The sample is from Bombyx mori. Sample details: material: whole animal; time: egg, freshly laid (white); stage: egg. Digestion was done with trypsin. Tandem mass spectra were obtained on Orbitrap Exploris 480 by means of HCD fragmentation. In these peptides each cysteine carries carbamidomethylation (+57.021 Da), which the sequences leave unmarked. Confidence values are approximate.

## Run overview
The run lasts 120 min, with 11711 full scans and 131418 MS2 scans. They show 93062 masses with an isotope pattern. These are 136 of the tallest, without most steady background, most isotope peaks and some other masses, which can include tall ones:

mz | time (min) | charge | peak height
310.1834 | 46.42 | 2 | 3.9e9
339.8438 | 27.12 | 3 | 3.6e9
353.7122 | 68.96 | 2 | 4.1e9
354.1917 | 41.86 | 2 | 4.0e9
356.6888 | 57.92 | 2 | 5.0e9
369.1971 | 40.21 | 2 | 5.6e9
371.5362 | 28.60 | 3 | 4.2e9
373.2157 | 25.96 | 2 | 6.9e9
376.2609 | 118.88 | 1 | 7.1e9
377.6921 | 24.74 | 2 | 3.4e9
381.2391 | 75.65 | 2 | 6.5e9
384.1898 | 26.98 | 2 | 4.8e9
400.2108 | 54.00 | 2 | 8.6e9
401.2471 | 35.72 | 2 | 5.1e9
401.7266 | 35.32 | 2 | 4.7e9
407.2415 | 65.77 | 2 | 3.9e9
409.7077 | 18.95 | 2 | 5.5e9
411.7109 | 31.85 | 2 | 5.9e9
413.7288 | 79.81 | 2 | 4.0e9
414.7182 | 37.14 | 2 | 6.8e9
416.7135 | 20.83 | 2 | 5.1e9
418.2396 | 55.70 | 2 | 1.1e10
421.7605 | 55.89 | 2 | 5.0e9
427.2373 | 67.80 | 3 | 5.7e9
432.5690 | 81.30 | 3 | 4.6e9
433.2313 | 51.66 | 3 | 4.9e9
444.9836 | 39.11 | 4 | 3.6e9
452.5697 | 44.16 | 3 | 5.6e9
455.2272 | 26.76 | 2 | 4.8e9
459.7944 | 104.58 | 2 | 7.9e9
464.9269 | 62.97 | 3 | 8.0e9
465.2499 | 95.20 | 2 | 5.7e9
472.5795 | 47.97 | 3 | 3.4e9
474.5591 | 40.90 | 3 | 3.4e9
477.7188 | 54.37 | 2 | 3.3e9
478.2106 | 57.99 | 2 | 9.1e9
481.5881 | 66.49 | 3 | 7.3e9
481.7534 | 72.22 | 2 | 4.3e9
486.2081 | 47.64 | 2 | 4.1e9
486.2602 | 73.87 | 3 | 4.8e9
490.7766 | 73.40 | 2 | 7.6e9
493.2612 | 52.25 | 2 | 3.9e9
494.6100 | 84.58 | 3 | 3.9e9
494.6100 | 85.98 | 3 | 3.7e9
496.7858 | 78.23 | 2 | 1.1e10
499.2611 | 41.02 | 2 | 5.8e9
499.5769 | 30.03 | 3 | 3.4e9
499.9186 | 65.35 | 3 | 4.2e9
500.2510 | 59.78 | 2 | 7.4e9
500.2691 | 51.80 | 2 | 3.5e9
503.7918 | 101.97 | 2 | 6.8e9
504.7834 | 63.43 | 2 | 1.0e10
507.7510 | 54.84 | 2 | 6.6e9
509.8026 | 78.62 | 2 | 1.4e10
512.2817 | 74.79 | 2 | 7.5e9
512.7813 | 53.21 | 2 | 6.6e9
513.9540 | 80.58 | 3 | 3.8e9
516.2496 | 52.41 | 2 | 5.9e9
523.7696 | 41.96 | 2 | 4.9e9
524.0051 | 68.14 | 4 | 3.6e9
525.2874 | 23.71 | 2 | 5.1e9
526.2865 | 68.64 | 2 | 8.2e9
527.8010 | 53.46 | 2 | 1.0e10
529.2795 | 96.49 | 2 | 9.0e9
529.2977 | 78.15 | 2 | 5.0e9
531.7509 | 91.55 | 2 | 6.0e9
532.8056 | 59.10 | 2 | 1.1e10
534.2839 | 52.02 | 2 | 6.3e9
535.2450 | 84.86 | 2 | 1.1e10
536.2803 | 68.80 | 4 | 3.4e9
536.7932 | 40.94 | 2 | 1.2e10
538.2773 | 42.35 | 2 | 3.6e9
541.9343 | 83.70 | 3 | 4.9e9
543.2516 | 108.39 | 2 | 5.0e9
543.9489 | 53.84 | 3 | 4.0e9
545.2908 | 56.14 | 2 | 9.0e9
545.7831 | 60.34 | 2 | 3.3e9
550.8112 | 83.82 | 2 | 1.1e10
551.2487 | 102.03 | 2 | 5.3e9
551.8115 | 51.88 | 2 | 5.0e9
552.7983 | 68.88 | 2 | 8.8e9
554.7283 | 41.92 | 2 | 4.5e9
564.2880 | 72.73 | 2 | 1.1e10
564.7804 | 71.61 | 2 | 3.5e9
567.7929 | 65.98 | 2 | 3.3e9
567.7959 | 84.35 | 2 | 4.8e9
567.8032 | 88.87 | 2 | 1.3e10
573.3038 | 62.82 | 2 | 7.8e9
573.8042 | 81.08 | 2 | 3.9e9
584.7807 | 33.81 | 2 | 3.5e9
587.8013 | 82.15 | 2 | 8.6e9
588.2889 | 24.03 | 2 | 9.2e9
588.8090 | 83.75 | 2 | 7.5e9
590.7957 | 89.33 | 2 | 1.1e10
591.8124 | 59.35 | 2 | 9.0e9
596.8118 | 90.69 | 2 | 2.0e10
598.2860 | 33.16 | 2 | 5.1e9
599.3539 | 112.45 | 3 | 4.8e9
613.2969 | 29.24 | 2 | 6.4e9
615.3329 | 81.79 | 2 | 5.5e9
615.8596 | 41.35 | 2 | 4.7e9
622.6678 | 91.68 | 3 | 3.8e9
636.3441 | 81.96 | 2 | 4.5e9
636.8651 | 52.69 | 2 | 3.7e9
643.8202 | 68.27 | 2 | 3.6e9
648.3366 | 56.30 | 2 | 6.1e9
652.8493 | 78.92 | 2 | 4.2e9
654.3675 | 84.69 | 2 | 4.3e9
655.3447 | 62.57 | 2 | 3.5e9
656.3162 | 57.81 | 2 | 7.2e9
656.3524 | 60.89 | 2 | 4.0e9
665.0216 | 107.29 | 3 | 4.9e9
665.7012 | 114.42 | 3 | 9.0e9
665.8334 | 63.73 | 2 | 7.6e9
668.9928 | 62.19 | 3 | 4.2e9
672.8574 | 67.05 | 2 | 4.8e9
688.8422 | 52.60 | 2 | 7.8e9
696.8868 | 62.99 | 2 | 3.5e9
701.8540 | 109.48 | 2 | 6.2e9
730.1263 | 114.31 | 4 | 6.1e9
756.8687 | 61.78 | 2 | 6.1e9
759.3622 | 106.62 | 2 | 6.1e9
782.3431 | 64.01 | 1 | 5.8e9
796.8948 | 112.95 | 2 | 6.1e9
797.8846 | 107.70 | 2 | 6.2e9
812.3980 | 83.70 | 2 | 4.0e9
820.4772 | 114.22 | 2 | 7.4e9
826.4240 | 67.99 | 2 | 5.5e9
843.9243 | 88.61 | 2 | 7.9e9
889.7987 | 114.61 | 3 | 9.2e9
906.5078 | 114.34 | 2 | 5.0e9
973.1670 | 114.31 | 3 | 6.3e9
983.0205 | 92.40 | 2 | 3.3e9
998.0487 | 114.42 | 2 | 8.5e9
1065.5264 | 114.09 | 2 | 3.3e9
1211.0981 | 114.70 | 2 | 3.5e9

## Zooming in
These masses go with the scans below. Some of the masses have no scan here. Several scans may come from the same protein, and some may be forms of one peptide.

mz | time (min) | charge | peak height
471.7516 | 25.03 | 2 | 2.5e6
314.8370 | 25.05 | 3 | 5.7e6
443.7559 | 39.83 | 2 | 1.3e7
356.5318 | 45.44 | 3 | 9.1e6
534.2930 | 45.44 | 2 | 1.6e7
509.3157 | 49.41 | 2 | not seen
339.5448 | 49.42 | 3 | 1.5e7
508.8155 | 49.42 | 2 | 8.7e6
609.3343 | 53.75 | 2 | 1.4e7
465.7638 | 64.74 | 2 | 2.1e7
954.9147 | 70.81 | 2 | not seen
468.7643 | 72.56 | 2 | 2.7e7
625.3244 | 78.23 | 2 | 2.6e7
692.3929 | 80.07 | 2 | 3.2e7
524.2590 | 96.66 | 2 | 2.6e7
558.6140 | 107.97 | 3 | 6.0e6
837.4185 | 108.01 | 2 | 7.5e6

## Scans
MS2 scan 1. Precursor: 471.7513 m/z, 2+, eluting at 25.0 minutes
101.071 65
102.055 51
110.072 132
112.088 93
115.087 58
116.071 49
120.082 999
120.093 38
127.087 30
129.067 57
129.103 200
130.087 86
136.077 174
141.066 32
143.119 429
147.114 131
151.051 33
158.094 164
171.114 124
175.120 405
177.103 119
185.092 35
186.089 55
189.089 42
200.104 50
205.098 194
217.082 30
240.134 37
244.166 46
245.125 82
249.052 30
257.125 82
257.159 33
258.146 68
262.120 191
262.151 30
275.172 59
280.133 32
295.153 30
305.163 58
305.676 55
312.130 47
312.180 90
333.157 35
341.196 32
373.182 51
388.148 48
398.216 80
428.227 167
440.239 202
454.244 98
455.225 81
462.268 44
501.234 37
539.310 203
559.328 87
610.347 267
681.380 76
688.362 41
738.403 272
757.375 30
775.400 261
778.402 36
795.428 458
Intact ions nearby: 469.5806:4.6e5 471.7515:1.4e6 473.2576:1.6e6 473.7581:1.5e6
Assigned peaks: {"101.07": "Imm-Q", "110.07": "Imm-H", "112.09": "Imm-R-NH3", "120.08": "Imm-F", "129.07": "internal-GA", "143.12": "internal-AV-CO", "158.09": "y1-NH3", "171.11": "internal-AV", "175.12": "y1", "177.10": "a2", "186.09": "internal-GGA", "200.10": "internal-GAA", "205.10": "b2", "257.13": "internal-GGAA", "262.12": "b3", "295.15": "y2-NH3", "305.16": "a4", "305.68": "y5++", "312.18": "y2", "333.16": "b4", "341.20": "y6++", "398.22": "y8++", "440.24": "y3", "539.31": "y4", "610.35": "y5", "681.38": "y6", "738.40": "y7", "778.40": "y8-NH3", "795.43": "y8"}
ID: FGGAAVQHR
Estimated probability: 0.99

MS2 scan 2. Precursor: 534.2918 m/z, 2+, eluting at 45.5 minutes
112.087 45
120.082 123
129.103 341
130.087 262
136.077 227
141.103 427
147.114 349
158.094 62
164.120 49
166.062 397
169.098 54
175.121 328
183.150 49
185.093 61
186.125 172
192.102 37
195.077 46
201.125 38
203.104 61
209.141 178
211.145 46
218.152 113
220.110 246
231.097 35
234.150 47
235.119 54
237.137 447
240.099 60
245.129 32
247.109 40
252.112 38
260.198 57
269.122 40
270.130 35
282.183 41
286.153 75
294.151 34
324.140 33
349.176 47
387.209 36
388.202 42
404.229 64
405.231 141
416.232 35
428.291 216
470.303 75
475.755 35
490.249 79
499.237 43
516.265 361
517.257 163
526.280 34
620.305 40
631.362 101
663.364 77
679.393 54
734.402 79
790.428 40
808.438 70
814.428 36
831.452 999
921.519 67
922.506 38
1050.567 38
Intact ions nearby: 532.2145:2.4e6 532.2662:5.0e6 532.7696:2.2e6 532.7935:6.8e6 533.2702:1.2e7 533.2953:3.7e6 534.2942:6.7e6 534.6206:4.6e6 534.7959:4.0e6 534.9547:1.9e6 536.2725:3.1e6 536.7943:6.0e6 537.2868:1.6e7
Assigned peaks: {"112.09": "Imm-R-NH3", "120.08": "Imm-F", "158.09": "y1-NH3", "175.12": "y1", "209.14": "a2", "237.14": "b2", "387.21": "internal-PAFA", "405.23": "b4", "416.23": "y8++", "663.36": "y6", "734.40": "y7", "814.43": "y8-NH3", "831.45": "y8"}
ID: VHPAFANVGR
Estimated probability: 0.90

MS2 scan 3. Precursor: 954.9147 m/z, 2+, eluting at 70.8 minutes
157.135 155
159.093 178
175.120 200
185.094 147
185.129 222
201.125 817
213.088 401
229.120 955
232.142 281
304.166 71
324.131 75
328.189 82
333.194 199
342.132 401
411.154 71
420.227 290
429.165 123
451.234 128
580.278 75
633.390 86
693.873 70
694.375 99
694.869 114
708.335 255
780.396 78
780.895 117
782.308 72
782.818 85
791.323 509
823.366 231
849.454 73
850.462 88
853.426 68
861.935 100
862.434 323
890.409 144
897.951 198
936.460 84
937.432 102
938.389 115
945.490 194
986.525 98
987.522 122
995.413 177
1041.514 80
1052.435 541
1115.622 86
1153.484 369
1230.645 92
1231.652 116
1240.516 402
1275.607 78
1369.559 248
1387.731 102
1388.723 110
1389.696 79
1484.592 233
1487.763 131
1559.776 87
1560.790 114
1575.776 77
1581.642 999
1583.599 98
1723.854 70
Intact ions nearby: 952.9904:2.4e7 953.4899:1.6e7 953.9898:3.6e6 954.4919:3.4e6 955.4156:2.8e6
Assigned peaks: {"175.12": "y1", "185.09": "internal-PD-CO", "201.13": "a2", "213.09": "internal-PD", "229.12": "b2", "304.17": "y2", "328.19": "b3", "342.13": "internal-PDE", "429.17": "internal-PDES", "451.23": "y3", "580.28": "y4", "708.34": "y5", "782.82": "y14-NH3++", "791.32": "y14++", "823.37": "y6", "938.39": "y7", "995.41": "y8", "1052.44": "y9", "1153.48": "y10", "1240.52": "y11", "1369.56": "y12", "1484.59": "y13", "1581.64": "y14"}
ID: DLVPDESTGGDDQEFER
Estimated probability: 0.99

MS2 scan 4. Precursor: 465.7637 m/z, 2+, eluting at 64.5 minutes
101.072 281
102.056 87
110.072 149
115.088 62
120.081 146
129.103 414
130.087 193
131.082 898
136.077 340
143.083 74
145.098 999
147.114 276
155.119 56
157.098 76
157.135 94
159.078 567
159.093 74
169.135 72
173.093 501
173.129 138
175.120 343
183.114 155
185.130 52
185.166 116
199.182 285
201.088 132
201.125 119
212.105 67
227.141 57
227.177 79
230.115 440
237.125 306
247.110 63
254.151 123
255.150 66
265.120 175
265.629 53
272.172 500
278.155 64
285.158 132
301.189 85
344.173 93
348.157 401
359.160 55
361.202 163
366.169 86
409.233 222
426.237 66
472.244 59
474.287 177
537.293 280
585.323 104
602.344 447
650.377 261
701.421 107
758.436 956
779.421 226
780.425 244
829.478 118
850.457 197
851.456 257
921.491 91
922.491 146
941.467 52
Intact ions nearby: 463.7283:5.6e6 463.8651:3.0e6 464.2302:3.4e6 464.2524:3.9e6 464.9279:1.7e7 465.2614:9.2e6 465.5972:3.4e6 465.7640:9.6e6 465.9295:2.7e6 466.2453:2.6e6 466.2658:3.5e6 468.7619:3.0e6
Assigned peaks: {"101.07": "Imm-Q", "145.10": "a2", "159.09": "Imm-W", "173.09": "b2", "175.12": "y1", "212.11": "b3-H2O", "230.12": "b3", "285.16": "internal-GVQ", "344.17": "y2-NH3", "361.20": "y2", "474.29": "y3", "585.32": "y4-NH3", "602.34": "y4", "701.42": "y5", "758.44": "y6", "829.48": "y7"}
ID: TAGVQIWR
Estimated probability: 0.99
Apparently also in the isolation window: SAILSAAELQHPR (3+, m/z 464.93): b2 159.08, y2 272.17, y3 409.23, y4 537.29, y5 650.38, y6 779.42, y7 850.46, y8 921.49

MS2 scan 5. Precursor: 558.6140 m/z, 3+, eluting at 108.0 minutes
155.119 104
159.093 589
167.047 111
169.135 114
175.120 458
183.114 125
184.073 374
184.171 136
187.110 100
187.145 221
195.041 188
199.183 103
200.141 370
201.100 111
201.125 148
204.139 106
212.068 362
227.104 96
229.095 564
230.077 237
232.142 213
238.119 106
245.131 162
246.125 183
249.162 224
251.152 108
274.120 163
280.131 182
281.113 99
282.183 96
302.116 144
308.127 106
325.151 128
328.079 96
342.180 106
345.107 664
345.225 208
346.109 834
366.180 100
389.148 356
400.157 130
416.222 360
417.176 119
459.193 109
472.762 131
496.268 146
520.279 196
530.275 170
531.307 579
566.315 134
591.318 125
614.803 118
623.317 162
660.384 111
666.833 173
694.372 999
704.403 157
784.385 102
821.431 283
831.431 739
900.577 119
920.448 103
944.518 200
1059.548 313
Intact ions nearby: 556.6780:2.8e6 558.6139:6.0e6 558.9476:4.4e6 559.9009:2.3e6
Assigned peaks: {"159.09": "Imm-W", "175.12": "y1", "183.11": "internal-LS-H2O", "201.10": "a2", "201.13": "internal-LS", "212.07": "b2-NH3", "229.10": "b2", "232.14": "y2", "246.13": "internal-SW-CO", "251.15": "internal-IH", "274.12": "internal-SW", "302.12": "internal-WD", "325.15": "b3-NH3", "342.18": "b3", "345.23": "y3", "366.18": "internal-DIH", "389.15": "internal-SWD", "416.22": "y6++", "472.76": "y7++", "530.28": "y8++", "531.31": "y4", "614.80": "y9-NH3++", "623.32": "y9++", "666.83": "y10++", "694.37": "y5", "831.43": "y6", "944.52": "y7", "1059.55": "y8"}
ID: NNLSWDIHYWIGR
Estimated probability: 0.99

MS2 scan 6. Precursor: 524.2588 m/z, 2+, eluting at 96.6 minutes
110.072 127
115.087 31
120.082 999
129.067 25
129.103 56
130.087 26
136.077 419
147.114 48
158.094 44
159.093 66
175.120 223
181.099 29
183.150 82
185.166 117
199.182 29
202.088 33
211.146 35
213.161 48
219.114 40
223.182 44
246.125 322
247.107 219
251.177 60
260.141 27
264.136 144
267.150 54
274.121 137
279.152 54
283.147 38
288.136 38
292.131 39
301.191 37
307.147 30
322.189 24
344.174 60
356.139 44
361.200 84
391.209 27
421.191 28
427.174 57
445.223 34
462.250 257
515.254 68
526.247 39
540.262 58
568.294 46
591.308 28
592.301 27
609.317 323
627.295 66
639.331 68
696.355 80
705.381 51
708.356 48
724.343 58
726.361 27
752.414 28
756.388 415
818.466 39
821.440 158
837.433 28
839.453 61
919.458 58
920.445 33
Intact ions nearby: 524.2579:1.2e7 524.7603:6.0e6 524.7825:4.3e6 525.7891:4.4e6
Assigned peaks: {"120.08": "Imm-F", "136.08": "Imm-Y", "158.09": "y1-NH3", "159.09": "Imm-W", "175.12": "y1", "260.14": "internal-TW-CO", "264.14": "a2", "274.12": "b2-H2O", "288.14": "internal-TW", "292.13": "b2", "344.17": "y2-NH3", "361.20": "y2", "421.19": "b3-H2O", "445.22": "y3-NH3", "462.25": "y3", "515.25": "prec-H2O++", "591.31": "y4-H2O", "609.32": "y4", "756.39": "y5", "919.46": "y6"}
ID: QYFFTWR
Estimated probability: 0.99

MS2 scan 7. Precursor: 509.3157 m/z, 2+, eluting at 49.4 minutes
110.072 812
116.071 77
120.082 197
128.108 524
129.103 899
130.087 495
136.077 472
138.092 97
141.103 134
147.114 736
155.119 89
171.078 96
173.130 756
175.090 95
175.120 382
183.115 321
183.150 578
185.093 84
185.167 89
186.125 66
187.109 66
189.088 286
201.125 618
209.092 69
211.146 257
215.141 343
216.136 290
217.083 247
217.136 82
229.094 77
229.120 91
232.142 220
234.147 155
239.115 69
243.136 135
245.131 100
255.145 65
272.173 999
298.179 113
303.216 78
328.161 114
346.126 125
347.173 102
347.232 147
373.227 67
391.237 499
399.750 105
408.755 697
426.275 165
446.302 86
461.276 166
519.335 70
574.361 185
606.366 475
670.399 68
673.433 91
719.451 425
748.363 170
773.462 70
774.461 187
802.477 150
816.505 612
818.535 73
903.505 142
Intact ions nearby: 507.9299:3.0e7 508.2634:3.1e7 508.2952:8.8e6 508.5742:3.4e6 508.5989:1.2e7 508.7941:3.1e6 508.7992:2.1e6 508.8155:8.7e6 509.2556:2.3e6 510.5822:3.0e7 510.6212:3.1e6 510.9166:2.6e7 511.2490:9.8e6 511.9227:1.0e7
Assigned peaks: {"120.08": "Imm-F", "129.10": "y1-H2O", "130.09": "y1-NH3", "147.11": "y1", "173.13": "a2", "183.12": "b2-H2O", "201.13": "b2", "298.18": "b3", "373.23": "y3-H2O", "391.24": "y3", "399.75": "y7-H2O++", "408.76": "y7++", "426.28": "internal-PLSK", "519.34": "y4", "606.37": "y5", "670.40": "internal-PLSKPF", "719.45": "y6", "816.51": "y7"}
ID: VTPLSKPFK as its M+1 isotope
Estimated probability: 0.99

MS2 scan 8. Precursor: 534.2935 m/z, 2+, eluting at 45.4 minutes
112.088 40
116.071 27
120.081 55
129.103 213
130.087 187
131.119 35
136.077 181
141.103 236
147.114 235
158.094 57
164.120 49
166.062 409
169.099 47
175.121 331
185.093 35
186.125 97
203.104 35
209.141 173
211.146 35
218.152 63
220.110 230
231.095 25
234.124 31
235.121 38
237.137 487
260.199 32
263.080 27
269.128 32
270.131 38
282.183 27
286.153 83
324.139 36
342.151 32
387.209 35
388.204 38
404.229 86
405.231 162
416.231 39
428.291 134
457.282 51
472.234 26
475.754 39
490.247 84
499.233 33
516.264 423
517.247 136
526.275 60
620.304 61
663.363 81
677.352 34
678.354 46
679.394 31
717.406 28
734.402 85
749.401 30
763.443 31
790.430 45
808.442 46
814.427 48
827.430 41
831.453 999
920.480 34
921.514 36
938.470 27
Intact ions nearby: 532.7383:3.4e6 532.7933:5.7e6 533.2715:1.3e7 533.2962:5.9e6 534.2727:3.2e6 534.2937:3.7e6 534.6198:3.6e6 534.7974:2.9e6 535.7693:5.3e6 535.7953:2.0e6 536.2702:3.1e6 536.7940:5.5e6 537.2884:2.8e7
Same precursor as scan 2 and at about the same time. Shared peaks include that scan's b2, b4, y1, y6, y7, y8 and y8++.
Assigned peaks: {"112.09": "Imm-R-NH3", "120.08": "Imm-F", "158.09": "y1-NH3", "175.12": "y1", "209.14": "a2", "237.14": "b2", "387.21": "internal-PAFA", "405.23": "b4", "416.23": "y8++", "663.36": "y6", "734.40": "y7", "814.43": "y8-NH3", "831.45": "y8"}
ID: VHPAFANVGR
Estimated probability: 0.90

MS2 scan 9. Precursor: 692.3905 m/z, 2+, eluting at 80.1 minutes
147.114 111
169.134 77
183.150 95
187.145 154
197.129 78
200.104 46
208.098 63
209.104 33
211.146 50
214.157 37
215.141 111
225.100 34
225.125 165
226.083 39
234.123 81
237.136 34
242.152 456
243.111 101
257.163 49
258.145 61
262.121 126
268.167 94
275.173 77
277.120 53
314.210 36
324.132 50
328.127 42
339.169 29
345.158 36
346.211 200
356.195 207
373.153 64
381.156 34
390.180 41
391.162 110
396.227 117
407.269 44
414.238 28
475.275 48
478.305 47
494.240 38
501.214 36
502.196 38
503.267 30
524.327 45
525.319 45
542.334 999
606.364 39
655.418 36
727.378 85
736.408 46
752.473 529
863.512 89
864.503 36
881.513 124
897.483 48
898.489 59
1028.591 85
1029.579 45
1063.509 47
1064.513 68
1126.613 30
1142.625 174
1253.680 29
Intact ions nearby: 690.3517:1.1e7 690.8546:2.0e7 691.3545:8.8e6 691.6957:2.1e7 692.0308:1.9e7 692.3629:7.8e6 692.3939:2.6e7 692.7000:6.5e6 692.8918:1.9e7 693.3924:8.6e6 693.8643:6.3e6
Assigned peaks: {"147.11": "y1", "169.13": "internal-PV-CO", "183.15": "internal-PI-CO", "197.13": "internal-PV", "200.10": "internal-AQ", "211.15": "internal-PI", "214.16": "a2", "225.13": "b2-NH3", "242.15": "b2", "243.11": "internal-QN", "257.16": "y2-H2O", "258.15": "y2-NH3", "262.12": "internal-NF", "268.17": "internal-PVA", "275.17": "y2", "277.12": "internal-FE", "339.17": "b3-NH3", "346.21": "y3", "356.20": "b3", "373.15": "internal-NFE-H2O", "390.18": "internal-QNF", "391.16": "internal-NFE", "396.23": "internal-PVAQ", "407.27": "internal-PIPV", "478.31": "internal-PIPVA", "503.27": "b4", "542.33": "y5", "606.36": "internal-PIPVAQ", "655.42": "y6", "752.47": "y7", "863.51": "y8-H2O", "881.51": "y8", "1028.59": "y9", "1142.63": "y10"}
ID: IQNFEPIPVAQK
Estimated probability: 0.99
Apparently also in the isolation window: TLVVHADPDDLGLGGHELSK (3+, m/z 691.69): b2 215.14, b3 314.21, y7 727.38, b7 736.41, y9 897.48, b10 1063.51

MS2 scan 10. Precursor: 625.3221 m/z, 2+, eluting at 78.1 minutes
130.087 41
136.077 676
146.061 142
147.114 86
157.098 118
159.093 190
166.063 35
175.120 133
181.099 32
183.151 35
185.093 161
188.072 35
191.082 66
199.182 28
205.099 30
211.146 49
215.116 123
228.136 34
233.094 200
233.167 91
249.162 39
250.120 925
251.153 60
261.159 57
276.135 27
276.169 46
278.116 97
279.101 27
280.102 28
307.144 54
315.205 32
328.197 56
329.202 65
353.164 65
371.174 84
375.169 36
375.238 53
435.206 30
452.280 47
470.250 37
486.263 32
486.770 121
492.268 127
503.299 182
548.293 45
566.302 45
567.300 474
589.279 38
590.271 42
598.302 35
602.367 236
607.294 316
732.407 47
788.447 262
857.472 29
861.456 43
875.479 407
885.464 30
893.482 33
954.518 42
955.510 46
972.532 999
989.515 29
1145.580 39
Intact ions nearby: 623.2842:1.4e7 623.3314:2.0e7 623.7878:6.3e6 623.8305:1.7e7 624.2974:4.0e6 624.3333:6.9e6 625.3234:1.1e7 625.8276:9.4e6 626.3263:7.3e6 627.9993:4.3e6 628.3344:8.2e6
Assigned peaks: {"136.08": "Imm-Y", "157.10": "internal-PS-CO", "159.09": "Imm-W", "175.12": "y1", "185.09": "internal-PS", "228.14": "internal-VQ", "250.12": "a2", "276.17": "y2", "278.12": "b2", "353.16": "internal-PSW-H2O", "371.17": "internal-PSW", "375.17": "b3", "375.24": "y3", "486.77": "y8++", "503.30": "y4", "598.30": "internal-PSWVQ", "602.37": "y5", "788.45": "y6", "857.47": "y7-H2O", "875.48": "y7", "954.52": "y8-H2O", "955.51": "y8-NH3", "972.53": "y8"}
ID: NYPSWVQVTR
Estimated probability: 0.99

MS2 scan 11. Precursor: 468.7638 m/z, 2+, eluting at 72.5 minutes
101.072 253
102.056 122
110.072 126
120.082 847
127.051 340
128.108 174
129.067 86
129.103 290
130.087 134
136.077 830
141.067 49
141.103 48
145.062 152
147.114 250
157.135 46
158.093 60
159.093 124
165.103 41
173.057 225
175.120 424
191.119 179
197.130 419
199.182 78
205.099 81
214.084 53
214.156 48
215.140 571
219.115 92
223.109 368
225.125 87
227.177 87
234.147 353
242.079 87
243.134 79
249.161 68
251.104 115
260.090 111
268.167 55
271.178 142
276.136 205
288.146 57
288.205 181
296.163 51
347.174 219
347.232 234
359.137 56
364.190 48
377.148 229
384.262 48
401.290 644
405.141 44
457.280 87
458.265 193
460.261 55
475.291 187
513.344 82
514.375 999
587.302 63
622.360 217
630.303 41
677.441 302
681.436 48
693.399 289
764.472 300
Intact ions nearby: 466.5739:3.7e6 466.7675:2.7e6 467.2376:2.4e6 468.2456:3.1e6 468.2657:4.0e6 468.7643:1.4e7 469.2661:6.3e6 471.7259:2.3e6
Assigned peaks: {"136.08": "Imm-Y", "145.06": "a2", "158.09": "y1-NH3", "173.06": "b2", "175.12": "y1", "242.08": "b3-H2O", "260.09": "b3", "271.18": "y2-NH3", "288.21": "y2", "364.19": "internal-SYI", "384.26": "y3-NH3", "401.29": "y3", "405.14": "b4-H2O", "514.38": "y4", "677.44": "y5", "764.47": "y6"}
ID: GDSYIILR
Estimated probability: 0.99

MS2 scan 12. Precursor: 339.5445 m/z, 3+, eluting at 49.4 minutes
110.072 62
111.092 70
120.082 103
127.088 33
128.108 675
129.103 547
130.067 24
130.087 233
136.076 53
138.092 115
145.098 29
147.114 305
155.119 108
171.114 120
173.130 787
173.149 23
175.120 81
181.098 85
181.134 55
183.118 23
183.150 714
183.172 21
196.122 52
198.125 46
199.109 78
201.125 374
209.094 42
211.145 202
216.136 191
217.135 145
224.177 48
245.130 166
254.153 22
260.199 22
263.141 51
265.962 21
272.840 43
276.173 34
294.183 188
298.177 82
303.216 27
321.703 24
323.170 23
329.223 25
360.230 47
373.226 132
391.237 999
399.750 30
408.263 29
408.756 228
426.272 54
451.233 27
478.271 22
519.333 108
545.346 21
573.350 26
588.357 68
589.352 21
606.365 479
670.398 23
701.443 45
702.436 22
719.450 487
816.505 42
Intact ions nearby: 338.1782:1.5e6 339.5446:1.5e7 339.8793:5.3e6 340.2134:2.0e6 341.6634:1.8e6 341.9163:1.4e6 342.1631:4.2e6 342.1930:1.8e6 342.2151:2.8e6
Assigned peaks: {"120.08": "Imm-F", "129.10": "y1-H2O", "130.09": "y1-NH3", "147.11": "y1", "171.11": "internal-TP-CO", "173.13": "a2", "181.10": "internal-TP-H2O", "183.15": "internal-PL-CO", "196.12": "y3++", "198.13": "internal-SK-H2O", "199.11": "internal-TP", "201.13": "b2", "211.15": "internal-PL", "216.14": "internal-SK", "217.14": "internal-PF-CO", "245.13": "internal-PF", "272.84": "y7+++", "276.17": "y2-H2O", "294.18": "y2", "298.18": "b3", "329.22": "internal-LSK", "360.23": "y6++", "373.23": "y3-H2O", "391.24": "y3", "399.75": "y7-H2O++", "408.76": "y7++", "426.27": "internal-PLSK", "519.33": "y4", "588.36": "y5-H2O", "606.37": "y5", "670.40": "internal-PLSKPF", "701.44": "y6-H2O", "719.45": "y6", "816.51": "y7"}
ID: VTPLSKPFK
Estimated probability: 0.99

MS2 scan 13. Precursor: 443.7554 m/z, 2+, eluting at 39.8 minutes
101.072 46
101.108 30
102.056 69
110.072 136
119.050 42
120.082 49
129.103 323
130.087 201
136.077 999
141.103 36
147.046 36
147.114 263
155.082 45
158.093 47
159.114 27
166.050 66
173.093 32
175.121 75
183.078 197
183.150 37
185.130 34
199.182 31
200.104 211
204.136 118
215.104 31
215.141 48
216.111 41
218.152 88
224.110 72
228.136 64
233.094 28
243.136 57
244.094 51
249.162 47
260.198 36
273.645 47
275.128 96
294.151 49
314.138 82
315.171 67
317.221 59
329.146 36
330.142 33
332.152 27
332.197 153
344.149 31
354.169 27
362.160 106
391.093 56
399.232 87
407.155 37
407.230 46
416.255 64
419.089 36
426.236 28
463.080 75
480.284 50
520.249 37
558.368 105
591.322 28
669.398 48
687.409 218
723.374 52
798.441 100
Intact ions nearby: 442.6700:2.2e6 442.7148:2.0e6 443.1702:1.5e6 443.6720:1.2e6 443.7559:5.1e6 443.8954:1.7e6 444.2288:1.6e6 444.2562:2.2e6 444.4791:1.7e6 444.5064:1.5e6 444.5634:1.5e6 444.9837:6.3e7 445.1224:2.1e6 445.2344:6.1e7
Assigned peaks: {"101.07": "Imm-Q", "101.11": "Imm-K", "102.06": "Imm-E", "129.10": "y1-H2O", "130.09": "y1-NH3", "147.11": "y1", "183.08": "b2-NH3", "200.10": "b2", "218.15": "y2", "315.17": "y3-NH3", "329.15": "b3", "332.20": "y3", "399.23": "y7-H2O++", "558.37": "y5", "669.40": "y6-H2O", "687.41": "y6", "723.37": "b7-NH3", "798.44": "y7-NH3"}
ID: AQELLNAK
Estimated probability: 0.80
Not ruled out: another sequence or form [0.20]

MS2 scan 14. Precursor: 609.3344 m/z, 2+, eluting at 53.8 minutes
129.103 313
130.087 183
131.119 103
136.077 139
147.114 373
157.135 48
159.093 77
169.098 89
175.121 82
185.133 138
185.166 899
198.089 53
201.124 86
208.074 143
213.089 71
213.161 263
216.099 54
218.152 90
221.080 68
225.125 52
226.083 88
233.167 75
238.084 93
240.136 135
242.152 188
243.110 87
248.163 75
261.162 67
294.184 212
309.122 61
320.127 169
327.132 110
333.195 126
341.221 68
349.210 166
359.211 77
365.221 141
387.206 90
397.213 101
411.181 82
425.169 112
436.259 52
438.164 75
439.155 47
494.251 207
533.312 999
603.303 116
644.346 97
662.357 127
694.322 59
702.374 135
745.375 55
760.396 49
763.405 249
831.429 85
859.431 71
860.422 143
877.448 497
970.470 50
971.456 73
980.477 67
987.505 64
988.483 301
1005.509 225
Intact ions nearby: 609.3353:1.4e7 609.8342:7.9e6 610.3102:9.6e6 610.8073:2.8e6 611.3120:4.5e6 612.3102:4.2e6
Assigned peaks: {"129.10": "y1-H2O", "130.09": "y1-NH3", "147.11": "y1", "169.10": "internal-PA", "185.17": "a2", "198.09": "internal-NT-H2O", "213.16": "b2", "216.10": "internal-NT", "240.14": "internal-PAA", "242.15": "internal-LQ", "243.11": "internal-QN", "294.18": "y2", "341.22": "b3", "365.22": "y3", "387.21": "internal-PAAF", "436.26": "y4", "494.25": "y9-H2O++", "533.31": "y5", "644.35": "y6-H2O", "662.36": "y6", "763.41": "y7", "859.43": "y8-H2O", "860.42": "y8-NH3", "877.45": "y8", "987.51": "y9-H2O", "988.48": "y9-NH3", "1005.51": "y9"}
ID: VLQNTEPAAFK
Estimated probability: 0.99

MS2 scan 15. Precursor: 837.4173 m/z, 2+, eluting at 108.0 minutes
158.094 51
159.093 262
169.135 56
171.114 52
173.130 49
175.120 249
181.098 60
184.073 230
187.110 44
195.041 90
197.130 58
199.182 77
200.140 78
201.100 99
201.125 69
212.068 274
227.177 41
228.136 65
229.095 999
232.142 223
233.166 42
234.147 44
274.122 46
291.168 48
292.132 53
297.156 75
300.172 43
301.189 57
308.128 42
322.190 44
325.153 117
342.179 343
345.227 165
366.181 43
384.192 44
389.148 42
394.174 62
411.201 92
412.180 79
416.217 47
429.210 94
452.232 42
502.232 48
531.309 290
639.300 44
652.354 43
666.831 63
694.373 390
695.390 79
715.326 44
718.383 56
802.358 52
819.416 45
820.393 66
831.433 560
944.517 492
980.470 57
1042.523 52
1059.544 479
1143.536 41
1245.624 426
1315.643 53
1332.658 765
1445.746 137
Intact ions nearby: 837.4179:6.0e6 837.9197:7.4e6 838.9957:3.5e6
The same neutral mass as scan 5, at another charge and at about the same time. Recurring here: scan 5's y3, y4, y5, y6, y6++, y7, y8 and y10++.
Assigned peaks: {"158.09": "y1-NH3", "159.09": "Imm-W", "171.11": "internal-IG", "173.13": "internal-LS-CO", "175.12": "y1", "200.14": "internal-NL-CO", "201.10": "a2", "201.13": "internal-LS", "212.07": "b2-NH3", "228.14": "internal-NL", "229.10": "b2", "232.14": "y2", "274.12": "internal-SW", "300.17": "internal-WI", "325.15": "b3-NH3", "342.18": "b3", "345.23": "y3", "366.18": "internal-DIH", "389.15": "internal-SWD", "411.20": "b4-H2O", "416.22": "y6++", "429.21": "b4", "502.23": "internal-LSWD", "531.31": "y4", "666.83": "y10++", "694.37": "y5", "831.43": "y6", "944.52": "y7", "980.47": "b8", "1042.52": "y8-NH3", "1059.54": "y8", "1143.54": "b9", "1245.62": "y9", "1332.66": "y10", "1445.75": "y11"}
ID: NNLSWDIHYWIGR
Estimated probability: 0.99

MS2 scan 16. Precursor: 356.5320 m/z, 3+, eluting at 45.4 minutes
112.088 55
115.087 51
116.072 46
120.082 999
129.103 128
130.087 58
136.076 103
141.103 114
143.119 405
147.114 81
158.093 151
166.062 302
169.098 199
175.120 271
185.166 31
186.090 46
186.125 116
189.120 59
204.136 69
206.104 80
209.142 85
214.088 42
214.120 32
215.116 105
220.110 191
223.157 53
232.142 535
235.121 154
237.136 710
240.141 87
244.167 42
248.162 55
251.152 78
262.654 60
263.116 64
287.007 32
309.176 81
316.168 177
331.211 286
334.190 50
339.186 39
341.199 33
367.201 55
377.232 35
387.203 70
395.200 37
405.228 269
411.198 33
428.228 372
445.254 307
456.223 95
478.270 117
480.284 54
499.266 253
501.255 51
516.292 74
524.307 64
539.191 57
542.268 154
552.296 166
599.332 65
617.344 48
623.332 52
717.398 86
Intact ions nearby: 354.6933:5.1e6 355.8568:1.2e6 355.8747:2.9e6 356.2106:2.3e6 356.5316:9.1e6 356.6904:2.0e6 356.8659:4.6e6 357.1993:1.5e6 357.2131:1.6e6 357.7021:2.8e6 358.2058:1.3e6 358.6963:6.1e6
Same neutral mass as scan 8, in a different charge state and at about the same time. Shared peaks include scan 8's b2, b4 and y1.
Assigned peaks: {"112.09": "Imm-R-NH3", "120.08": "Imm-F", "141.10": "internal-PA-CO", "158.09": "y1-NH3", "169.10": "internal-PA", "175.12": "y1", "186.09": "internal-AN", "186.13": "internal-NV-CO", "209.14": "a2", "214.12": "internal-NV", "215.12": "y2-NH3", "232.14": "y2", "235.12": "internal-HP", "237.14": "b2", "316.17": "internal-PAF", "331.21": "y3", "334.19": "b3", "377.23": "a4", "387.20": "internal-PAFA", "405.23": "b4", "428.23": "y4-NH3", "445.25": "y4", "499.27": "y5-NH3", "516.29": "y5", "552.30": "b5", "623.33": "b6"}
ID: VHPAFANVGR
Estimated probability: 0.99

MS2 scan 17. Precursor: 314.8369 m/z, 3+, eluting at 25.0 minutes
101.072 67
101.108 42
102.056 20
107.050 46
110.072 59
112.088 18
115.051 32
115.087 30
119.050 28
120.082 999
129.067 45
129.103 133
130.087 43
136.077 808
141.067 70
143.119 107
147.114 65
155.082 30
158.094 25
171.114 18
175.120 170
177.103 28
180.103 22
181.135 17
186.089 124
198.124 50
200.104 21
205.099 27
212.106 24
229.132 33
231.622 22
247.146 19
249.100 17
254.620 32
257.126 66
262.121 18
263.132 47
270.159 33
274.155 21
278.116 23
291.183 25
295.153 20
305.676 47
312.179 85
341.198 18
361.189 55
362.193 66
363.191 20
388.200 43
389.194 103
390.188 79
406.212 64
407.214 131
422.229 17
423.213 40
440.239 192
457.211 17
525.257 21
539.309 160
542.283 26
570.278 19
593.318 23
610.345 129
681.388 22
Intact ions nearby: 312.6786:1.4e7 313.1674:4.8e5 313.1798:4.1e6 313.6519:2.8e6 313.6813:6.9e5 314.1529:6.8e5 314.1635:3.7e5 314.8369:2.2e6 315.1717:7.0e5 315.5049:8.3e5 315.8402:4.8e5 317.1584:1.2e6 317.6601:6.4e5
Same neutral mass as scan 1, in a different charge state and at about the same time. The peaks in common include that scan's y1, y2, y3, y4, y5, y5++, y6 and y6++.
Assigned peaks: {"101.07": "Imm-Q", "110.07": "Imm-H", "112.09": "Imm-R-NH3", "115.05": "internal-GG", "120.08": "Imm-F", "129.07": "internal-GA", "143.12": "internal-AV-CO", "158.09": "y1-NH3", "171.11": "internal-AV", "175.12": "y1", "177.10": "a2", "186.09": "internal-GGA", "200.10": "internal-GAA", "205.10": "b2", "212.11": "y3-NH3++", "257.13": "internal-GGAA", "262.12": "b3", "270.16": "y4++", "295.15": "y2-NH3", "305.68": "y5++", "312.18": "y2", "341.20": "y6++", "361.19": "y7-NH3++", "422.23": "y3-H2O", "423.21": "y3-NH3", "440.24": "y3", "539.31": "y4", "593.32": "y5-NH3", "610.35": "y5", "681.39": "y6"}
ID: FGGAAVQHR
Estimated probability: 0.99

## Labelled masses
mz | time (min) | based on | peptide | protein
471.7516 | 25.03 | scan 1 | FGGAAVQHR | Gelsolin-like domain-containing protein (A0A8R2HNI6)
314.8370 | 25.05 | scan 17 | FGGAAVQHR | Gelsolin-like domain-containing protein (A0A8R2HNI6)
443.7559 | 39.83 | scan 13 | AQELLNAK (uncertain) | Gelsolin-like domain-containing protein (A0A8R2HNI6), if the peptide is right
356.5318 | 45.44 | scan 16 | VHPAFANVGR | Gelsolin-like domain-containing protein (A0A8R2HNI6)
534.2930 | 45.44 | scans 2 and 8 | VHPAFANVGR | Gelsolin-like domain-containing protein (A0A8R2HNI6)
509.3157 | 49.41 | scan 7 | VTPLSKPFK as its M+1 isotope | Gelsolin-like domain-containing protein (A0A8R2HNI6)
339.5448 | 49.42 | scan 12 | VTPLSKPFK | Gelsolin-like domain-containing protein (A0A8R2HNI6)
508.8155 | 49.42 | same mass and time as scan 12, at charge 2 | VTPLSKPFK | Gelsolin-like domain-containing protein (A0A8R2HNI6)
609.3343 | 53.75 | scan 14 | VLQNTEPAAFK | Gelsolin-like domain-containing protein (A0A8R2HNI6)
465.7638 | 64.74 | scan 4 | TAGVQIWR | Gelsolin-like domain-containing protein (A0A8R2HNI6)
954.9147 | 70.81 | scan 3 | DLVPDESTGGDDQEFER | Gelsolin-like domain-containing protein (A0A8R2HNI6)
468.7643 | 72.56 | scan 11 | GDSYIILR | Gelsolin-like domain-containing protein (A0A8R2HNI6)
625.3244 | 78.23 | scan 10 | NYPSWVQVTR | Gelsolin-like domain-containing protein (A0A8R2HNI6)
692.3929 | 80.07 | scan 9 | IQNFEPIPVAQK | Gelsolin-like domain-containing protein (A0A8R2HNI6)
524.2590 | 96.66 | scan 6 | QYFFTWR | Gelsolin-like domain-containing protein (A0A8R2HNI6)
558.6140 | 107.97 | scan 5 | NNLSWDIHYWIGR | Gelsolin-like domain-containing protein (A0A8R2HNI6)
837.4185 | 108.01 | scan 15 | NNLSWDIHYWIGR | Gelsolin-like domain-containing protein (A0A8R2HNI6)

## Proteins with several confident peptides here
- Scans 1, 2, 3, 4, 5, 6, 7, 8, 9, 10, 11, 12, 14, 15, 16 and 17: 11 peptides of Gelsolin-like domain-containing protein (A0A8R2HNI6). These scans cover residues 45-74, 82-89, 96-108, 129-137, 273-289, 309-317 and 364-391 of its 401 residues. Scan 13 may belong here too.